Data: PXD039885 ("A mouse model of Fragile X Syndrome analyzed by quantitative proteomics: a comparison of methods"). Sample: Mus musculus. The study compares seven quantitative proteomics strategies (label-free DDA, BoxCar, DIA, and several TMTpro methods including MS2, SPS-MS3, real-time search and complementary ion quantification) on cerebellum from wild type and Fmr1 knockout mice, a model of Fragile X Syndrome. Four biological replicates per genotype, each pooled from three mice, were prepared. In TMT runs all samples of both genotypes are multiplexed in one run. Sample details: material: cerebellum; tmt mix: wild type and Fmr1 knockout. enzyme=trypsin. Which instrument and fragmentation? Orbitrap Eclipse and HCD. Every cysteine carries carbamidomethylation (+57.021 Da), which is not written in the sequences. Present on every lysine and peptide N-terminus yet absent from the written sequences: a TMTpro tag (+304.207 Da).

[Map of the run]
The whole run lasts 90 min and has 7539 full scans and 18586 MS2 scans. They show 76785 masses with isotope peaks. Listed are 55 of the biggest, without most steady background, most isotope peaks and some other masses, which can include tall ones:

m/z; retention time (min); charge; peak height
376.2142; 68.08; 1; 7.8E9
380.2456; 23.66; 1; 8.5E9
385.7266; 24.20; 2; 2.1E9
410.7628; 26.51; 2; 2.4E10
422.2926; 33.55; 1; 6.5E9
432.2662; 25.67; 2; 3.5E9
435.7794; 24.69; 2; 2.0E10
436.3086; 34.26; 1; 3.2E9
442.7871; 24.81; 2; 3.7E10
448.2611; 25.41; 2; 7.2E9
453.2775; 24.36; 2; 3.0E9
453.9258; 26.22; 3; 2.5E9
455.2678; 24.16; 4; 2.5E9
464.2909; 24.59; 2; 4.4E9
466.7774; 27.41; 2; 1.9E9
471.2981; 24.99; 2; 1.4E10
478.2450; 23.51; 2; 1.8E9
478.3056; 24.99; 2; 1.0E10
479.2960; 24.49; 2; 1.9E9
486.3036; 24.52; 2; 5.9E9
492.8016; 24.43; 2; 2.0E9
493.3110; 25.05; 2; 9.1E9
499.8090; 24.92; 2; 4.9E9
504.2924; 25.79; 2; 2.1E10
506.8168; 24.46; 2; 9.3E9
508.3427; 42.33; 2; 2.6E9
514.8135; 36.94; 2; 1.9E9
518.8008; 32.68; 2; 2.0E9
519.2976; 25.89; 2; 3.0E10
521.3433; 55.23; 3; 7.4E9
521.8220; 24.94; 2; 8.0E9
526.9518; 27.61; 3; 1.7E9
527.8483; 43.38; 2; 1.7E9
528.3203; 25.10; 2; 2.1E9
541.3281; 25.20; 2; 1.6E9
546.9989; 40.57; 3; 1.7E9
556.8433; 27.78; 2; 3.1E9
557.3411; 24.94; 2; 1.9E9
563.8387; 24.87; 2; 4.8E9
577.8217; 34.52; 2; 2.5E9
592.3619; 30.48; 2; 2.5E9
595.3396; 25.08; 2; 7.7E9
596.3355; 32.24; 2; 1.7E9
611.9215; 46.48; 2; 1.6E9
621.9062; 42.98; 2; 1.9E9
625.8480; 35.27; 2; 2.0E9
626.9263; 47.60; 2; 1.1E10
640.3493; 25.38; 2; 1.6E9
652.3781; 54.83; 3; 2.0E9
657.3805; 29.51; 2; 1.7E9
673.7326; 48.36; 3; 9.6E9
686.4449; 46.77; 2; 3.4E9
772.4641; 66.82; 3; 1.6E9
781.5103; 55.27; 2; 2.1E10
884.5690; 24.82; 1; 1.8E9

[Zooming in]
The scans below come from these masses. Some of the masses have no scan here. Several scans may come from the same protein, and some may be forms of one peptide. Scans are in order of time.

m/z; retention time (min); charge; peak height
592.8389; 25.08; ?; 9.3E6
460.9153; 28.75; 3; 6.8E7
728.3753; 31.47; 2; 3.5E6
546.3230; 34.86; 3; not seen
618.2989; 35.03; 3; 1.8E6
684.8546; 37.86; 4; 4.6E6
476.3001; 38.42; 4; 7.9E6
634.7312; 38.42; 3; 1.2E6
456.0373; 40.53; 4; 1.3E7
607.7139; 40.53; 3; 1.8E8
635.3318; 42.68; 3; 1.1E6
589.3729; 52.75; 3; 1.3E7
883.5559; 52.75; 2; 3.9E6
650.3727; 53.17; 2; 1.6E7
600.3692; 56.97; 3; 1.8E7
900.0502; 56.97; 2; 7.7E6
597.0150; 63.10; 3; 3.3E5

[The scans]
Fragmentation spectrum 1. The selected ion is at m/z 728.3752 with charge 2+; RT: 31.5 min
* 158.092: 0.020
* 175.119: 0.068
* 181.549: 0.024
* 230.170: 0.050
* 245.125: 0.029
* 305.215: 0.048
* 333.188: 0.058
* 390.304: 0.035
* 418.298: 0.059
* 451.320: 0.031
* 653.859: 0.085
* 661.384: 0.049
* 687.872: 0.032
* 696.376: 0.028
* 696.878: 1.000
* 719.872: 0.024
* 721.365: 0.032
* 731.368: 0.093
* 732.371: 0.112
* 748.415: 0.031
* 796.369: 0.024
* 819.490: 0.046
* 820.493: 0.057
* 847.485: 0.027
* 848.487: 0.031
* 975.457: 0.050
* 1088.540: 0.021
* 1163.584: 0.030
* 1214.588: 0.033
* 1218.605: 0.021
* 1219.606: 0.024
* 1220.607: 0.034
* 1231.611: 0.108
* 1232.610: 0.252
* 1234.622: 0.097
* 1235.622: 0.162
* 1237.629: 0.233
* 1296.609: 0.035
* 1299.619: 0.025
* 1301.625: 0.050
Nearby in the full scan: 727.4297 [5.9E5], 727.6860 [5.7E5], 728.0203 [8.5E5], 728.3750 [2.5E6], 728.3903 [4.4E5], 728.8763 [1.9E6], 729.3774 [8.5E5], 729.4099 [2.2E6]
Interpreted peaks:
158.092 → y1-17
175.119 → y1
245.125 → y2-17
305.215 → whole tag
333.188 → y3
390.304 → a1
418.298 → b1
661.384 → b3
696.376 → p-64^2
731.368 → y7-64
748.415 → b4
819.490 → a5
847.485 → b5
Leading candidate: LQDSVM(ox)EASR, probability 0.90
Protein: Double-strand-break repair protein rad21 homolog (Rad21, Q61550)

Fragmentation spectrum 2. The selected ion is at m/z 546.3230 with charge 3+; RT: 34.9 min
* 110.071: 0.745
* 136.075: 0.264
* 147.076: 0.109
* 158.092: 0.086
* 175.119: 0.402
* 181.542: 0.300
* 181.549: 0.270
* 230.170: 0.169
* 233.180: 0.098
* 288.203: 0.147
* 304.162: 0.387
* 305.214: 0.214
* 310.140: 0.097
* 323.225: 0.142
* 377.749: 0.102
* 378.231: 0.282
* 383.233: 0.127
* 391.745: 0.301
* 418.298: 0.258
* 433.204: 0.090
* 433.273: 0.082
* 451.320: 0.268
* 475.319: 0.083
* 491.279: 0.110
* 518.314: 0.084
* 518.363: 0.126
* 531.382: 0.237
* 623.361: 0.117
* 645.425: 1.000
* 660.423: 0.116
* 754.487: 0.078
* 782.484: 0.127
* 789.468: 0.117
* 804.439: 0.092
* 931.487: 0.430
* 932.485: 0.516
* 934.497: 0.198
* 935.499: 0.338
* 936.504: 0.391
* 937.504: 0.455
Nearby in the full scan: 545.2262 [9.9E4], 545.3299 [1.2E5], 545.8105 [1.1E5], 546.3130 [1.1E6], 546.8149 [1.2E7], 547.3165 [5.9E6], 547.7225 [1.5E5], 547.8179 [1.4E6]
Interpreted peaks: no assignments
Leading candidate: none found

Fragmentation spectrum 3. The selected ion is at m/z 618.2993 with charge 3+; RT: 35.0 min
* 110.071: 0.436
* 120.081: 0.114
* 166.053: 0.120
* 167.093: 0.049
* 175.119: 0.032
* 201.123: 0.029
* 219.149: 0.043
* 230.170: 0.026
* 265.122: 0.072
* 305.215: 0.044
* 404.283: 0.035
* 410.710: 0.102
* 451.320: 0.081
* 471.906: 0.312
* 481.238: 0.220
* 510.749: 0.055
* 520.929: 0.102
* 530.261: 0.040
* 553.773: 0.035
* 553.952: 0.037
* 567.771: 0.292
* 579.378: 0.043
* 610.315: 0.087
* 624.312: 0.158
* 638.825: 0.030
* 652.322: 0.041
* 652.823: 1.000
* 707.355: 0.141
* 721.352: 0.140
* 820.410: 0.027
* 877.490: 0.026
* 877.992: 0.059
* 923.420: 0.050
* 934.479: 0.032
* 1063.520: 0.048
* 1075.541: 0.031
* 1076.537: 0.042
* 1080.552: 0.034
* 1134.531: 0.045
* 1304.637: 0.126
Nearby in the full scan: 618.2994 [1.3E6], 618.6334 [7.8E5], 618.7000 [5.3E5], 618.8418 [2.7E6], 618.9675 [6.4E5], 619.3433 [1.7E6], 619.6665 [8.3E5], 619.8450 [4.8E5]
Interpreted peaks:
110.071 → H immonium
120.081 → F immonium
166.053 → y1
201.123 → y2-64
265.122 → y2
305.215 → whole tag
410.710 → b4^2
510.749 → b6^2
567.771 → b7^2
624.312 → b8^2
652.823 → b9^2
721.352 → b10^2
820.410 → b4
1134.531 → b7
1304.637 → b9
Leading candidate: RDEDAENLGHFVM(ox), probability 0.99
Protein: Sodium/potassium-transporting ATPase subunit beta-2 (Atp1b2, P14231)

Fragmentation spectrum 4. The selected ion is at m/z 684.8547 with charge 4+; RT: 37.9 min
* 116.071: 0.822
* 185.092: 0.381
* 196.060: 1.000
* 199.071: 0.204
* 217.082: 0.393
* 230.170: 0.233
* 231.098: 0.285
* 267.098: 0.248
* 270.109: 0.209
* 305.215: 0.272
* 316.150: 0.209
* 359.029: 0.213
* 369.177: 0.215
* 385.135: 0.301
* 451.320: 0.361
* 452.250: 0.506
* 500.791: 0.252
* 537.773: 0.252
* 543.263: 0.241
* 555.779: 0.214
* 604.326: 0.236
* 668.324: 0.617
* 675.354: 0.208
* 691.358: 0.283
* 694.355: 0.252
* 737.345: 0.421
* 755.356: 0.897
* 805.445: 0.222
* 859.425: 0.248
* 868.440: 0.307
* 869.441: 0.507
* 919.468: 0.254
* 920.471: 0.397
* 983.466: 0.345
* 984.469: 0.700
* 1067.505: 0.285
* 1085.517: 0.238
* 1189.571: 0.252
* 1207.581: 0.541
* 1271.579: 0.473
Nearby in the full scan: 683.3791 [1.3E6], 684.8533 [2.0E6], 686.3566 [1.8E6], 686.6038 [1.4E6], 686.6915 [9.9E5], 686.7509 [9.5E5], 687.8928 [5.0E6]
Interpreted peaks:
305.215 → whole tag
451.320 → y1
500.791 → y5^2
537.773 → b6^2
675.354 → y8^2
694.355 → b9^2
Leading candidate: REEEPEVVDSFDTERYK, probability 0.90
Protein: Large ribosomal subunit protein mL55 (Mrpl55, Q9CZ83)

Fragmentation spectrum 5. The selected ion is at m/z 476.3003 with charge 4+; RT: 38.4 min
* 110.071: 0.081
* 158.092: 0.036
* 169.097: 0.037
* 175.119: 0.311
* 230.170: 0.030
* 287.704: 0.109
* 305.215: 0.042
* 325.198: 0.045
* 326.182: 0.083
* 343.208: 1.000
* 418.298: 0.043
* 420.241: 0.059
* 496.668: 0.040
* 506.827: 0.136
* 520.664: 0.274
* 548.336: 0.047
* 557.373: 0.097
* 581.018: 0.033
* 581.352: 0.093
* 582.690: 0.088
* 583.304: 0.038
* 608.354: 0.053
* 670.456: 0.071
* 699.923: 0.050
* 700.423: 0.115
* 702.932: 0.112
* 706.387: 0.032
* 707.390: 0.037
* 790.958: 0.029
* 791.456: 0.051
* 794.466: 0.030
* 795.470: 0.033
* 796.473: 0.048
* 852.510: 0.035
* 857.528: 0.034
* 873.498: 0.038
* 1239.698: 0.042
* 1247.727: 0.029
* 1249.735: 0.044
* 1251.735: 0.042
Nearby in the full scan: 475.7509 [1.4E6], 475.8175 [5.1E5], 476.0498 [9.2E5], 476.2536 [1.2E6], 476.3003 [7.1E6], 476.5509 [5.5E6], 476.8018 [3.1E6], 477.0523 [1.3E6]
Interpreted peaks:
158.092 → y1-17
169.097 → internal-PA
175.119 → y1
287.704 → b2^2
305.215 → whole tag
325.198 → y3-18
326.182 → y3-17
343.208 → y3
418.298 → b1
506.827 → b6^2
520.664 → b8^3
548.336 → internal-DK
557.373 → b2-17
608.354 → y8^2
670.456 → b3-17
873.498 → internal-PLDKD
Leading candidate: LRLPLDKDPAR, probability 0.99
Protein: Plectin (Plec, Q9QXS1)

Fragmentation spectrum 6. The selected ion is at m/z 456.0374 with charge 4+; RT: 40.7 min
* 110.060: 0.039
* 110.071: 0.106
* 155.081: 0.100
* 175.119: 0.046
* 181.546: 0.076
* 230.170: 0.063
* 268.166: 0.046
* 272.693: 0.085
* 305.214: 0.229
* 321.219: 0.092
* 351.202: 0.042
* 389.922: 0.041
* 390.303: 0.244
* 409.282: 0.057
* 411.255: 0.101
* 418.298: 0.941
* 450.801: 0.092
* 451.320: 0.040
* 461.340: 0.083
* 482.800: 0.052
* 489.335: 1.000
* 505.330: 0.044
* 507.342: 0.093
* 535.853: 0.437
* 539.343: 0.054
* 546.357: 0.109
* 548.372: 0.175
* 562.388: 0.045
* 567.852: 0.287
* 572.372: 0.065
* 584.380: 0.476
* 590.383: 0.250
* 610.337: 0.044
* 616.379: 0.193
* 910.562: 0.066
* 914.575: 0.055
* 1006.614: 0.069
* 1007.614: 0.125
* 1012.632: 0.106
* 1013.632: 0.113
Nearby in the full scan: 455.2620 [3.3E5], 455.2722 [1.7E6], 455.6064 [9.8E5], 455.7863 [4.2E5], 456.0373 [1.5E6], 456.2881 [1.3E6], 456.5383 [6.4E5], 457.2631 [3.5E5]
Interpreted peaks:
155.081 → internal-PG
268.166 → internal-PGL
305.214 → whole tag
390.303 → a1
409.282 → y4^2
411.255 → y8^3
418.298 → b1
450.801 → y5-64^2
451.320 → y1
461.340 → a2
482.800 → y5^2
489.335 → b2
507.342 → y6-64^2
535.853 → y7-64^2
539.343 → y6^2
548.372 → y2
562.388 → a3
567.852 → y7^2
572.372 → b3-18
584.380 → y8-64^2
590.383 → b3
616.379 → y8^2
Leading candidate: LATPGLM(ox)IRPK, probability 0.99
Protein: Sodium/potassium-transporting ATPase subunit beta-2 (Atp1b2, P14231)

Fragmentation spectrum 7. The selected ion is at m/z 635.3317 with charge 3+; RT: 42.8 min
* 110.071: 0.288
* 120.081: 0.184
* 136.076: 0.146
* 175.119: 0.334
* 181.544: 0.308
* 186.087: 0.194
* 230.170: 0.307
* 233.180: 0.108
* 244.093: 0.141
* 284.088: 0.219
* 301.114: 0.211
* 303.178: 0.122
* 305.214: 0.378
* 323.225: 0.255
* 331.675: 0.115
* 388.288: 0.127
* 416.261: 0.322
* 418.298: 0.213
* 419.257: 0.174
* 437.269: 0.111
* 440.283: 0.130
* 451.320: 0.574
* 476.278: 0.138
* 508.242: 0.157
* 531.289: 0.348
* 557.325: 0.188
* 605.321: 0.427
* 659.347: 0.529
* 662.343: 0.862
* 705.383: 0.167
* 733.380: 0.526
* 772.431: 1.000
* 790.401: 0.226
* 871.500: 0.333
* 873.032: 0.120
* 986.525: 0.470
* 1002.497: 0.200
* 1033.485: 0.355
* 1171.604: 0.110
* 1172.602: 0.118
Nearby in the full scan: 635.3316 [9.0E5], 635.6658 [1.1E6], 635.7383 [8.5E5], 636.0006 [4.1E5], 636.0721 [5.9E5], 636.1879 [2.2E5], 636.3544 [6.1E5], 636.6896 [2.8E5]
Interpreted peaks:
175.119 → y1
186.087 → internal-GQ
244.093 → internal-QD
301.114 → internal-GQD
303.178 → y2
305.214 → whole tag
416.261 → y3
419.257 → b1
476.278 → b2
531.289 → y4
605.321 → b3
659.347 → y5
662.343 → b4
705.383 → a5
733.380 → b5
772.431 → y6
790.401 → b6
871.500 → y7
986.525 → y8
1033.485 → b8
1171.604 → y10
1172.602 → y10+i
Leading candidate: NGEGAGQDVLQDLQR, probability 0.99
Protein: Ankyrin repeat- and BTB/POZ domain-containing protein 3 (Abtb3, Q6GQW0)

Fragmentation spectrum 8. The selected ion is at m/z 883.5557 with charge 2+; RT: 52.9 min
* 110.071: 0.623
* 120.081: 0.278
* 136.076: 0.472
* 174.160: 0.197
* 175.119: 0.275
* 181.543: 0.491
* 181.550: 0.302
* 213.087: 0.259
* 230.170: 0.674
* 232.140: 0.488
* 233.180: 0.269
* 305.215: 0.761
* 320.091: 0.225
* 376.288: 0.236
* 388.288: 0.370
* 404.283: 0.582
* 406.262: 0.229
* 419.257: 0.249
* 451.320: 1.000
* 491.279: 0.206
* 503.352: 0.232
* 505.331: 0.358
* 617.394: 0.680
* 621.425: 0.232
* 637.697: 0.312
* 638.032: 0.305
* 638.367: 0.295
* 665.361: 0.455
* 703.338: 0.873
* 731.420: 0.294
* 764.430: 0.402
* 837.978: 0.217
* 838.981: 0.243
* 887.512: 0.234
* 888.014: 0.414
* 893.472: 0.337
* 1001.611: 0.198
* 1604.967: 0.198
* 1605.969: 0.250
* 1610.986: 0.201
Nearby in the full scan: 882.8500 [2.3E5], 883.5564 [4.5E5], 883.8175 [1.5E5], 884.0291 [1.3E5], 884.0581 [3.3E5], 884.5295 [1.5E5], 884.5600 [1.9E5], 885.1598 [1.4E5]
Interpreted peaks:
305.215 → whole tag
376.288 → a1
404.283 → b1
451.320 → y1
503.352 → b2
617.394 → b3
621.425 → y3
887.512 → b6-17
Leading candidate: VVNISSLQGLK, probability 0.99
Protein: Carbonyl reductase [NADPH] 3 (Cbr3, Q8K354)

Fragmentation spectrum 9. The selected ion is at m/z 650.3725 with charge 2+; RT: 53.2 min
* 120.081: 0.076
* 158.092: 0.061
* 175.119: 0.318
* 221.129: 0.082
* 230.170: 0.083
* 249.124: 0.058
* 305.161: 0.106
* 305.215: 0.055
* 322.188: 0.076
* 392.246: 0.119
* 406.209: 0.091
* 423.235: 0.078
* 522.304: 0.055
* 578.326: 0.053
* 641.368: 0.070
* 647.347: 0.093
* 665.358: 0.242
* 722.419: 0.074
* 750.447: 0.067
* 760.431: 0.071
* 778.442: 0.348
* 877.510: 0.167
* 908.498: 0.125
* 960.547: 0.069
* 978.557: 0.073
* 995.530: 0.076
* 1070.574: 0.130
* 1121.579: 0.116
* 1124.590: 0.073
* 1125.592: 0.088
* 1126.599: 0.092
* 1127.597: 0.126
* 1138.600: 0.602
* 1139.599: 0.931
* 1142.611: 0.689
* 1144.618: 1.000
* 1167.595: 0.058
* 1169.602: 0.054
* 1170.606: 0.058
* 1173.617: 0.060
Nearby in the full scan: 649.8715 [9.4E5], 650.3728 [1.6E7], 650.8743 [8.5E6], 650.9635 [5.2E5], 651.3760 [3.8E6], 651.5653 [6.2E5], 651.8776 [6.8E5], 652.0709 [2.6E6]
Interpreted peaks:
120.081 → F immonium
158.092 → y1-17
175.119 → y1
305.161 → y2-17
305.215 → whole tag
322.188 → y2
392.246 → b1
406.209 → y3-17
423.235 → y3
522.304 → y4
578.326 → b2
641.368 → p-18^2
647.347 → b3-18
665.358 → b3
722.419 → y6
750.447 → a4
760.431 → b4-18
778.442 → b4
877.510 → b5
908.498 → y7
960.547 → b6-18
978.557 → b6
Leading candidate: SWSLVTFR, probability 0.99
Protein: Plectin (Plec, Q9QXS1)

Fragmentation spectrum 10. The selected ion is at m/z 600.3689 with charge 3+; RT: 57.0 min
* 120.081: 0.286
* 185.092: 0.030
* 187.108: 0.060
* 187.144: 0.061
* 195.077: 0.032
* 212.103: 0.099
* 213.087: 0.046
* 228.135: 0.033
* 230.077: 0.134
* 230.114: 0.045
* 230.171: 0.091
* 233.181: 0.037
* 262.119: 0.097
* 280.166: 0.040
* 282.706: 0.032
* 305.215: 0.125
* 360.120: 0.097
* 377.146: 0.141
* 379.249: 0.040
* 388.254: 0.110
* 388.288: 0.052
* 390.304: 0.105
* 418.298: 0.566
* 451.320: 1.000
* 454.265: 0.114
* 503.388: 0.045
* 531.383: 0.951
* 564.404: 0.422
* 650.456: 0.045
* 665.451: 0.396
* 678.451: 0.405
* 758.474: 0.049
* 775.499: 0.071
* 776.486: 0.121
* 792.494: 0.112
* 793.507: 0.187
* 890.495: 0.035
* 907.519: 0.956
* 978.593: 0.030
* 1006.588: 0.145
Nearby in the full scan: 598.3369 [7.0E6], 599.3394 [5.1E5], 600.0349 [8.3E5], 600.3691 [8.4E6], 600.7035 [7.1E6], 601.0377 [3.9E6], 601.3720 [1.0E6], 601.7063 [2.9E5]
Interpreted peaks:
120.081 → F immonium
212.103 → internal-QT-18
228.135 → internal-VQ
230.077 → internal-ND
230.114 → internal-QT
262.119 → internal-FN
282.706 → y2^2
305.215 → whole tag
377.146 → internal-FND
388.254 → y4-18^2
390.304 → a1
418.298 → b1
451.320 → y1
503.388 → a2
531.383 → b2
564.404 → y2
650.456 → a3
665.451 → y3
678.451 → b3
775.499 → y4-18
776.486 → y4-17
792.494 → b4
793.507 → y4
890.495 → b5-17
907.519 → b5
978.593 → a6
1006.588 → b6
Leading candidate: LLFNDVQTLK, probability 0.99
Protein: Plectin (Plec, Q9QXS1)

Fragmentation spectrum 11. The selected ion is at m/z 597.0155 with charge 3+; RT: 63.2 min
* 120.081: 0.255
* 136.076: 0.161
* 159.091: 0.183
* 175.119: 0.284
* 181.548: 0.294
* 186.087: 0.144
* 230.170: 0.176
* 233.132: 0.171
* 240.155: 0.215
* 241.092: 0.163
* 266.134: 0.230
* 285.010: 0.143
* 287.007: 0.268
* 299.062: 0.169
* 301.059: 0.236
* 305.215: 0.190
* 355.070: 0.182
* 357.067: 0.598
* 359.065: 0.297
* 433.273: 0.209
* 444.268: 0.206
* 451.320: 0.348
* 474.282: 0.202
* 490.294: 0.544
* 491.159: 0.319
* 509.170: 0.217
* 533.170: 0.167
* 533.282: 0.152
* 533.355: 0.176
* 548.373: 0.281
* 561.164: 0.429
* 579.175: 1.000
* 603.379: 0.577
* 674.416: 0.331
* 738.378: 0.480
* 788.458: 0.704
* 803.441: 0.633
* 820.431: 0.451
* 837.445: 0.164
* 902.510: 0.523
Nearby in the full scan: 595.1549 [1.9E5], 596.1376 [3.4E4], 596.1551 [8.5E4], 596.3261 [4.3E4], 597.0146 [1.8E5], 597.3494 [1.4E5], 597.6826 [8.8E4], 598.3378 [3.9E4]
Interpreted peaks:
159.091 → W immonium
175.119 → y1
305.215 → whole tag
433.273 → b1
474.282 → y3
490.294 → b2
603.379 → b3
674.416 → b4
788.458 → b5
803.441 → y6
902.510 → y7
Leading candidate: QGLANVVSLEWLR, probability 0.99
Protein: Ubiquitin-protein ligase E3C (Ube3c, Q80U95)

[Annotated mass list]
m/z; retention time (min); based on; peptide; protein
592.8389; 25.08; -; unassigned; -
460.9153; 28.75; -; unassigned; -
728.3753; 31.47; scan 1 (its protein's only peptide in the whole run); LQDSVM(ox)EASR; Rad21 (rests on one peptide)
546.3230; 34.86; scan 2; unassigned; -
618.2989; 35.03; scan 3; RDEDAENLGHFVM(ox); Atp1b2
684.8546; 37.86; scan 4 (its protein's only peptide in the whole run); REEEPEVVDSFDTERYK; Mrpl55 (rests on one peptide)
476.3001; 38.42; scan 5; LRLPLDKDPAR; Plec
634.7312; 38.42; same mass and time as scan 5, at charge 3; LRLPLDKDPAR; Plec
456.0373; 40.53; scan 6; LATPGLM(ox)IRPK; Atp1b2
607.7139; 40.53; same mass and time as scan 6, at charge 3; LATPGLM(ox)IRPK; Atp1b2
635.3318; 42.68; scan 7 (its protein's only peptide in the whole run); NGEGAGQDVLQDLQR; Abtb3 (rests on one peptide)
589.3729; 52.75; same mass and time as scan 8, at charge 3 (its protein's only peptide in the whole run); VVNISSLQGLK; Cbr3 (rests on one peptide)
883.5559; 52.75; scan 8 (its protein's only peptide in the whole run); VVNISSLQGLK; Cbr3 (rests on one peptide)
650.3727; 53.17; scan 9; SWSLVTFR; Plec
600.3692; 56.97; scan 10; LLFNDVQTLK; Plec
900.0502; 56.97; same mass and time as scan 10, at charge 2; LLFNDVQTLK; Plec
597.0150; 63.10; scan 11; QGLANVVSLEWLR; Ube3c

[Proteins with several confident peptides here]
- Scans 3 and 6: 2 peptides of Sodium/potassium-transporting ATPase subunit beta-2 (Atp1b2, P14231). These scans cover residues 77-87 and 204-216 of its 290 residues.
- Scans 5, 9 and 10: 3 peptides of Plectin (Plec, Q9QXS1). These scans cover residues 599-608, 1053-1060 and 1152-1162 of its 4691 residues.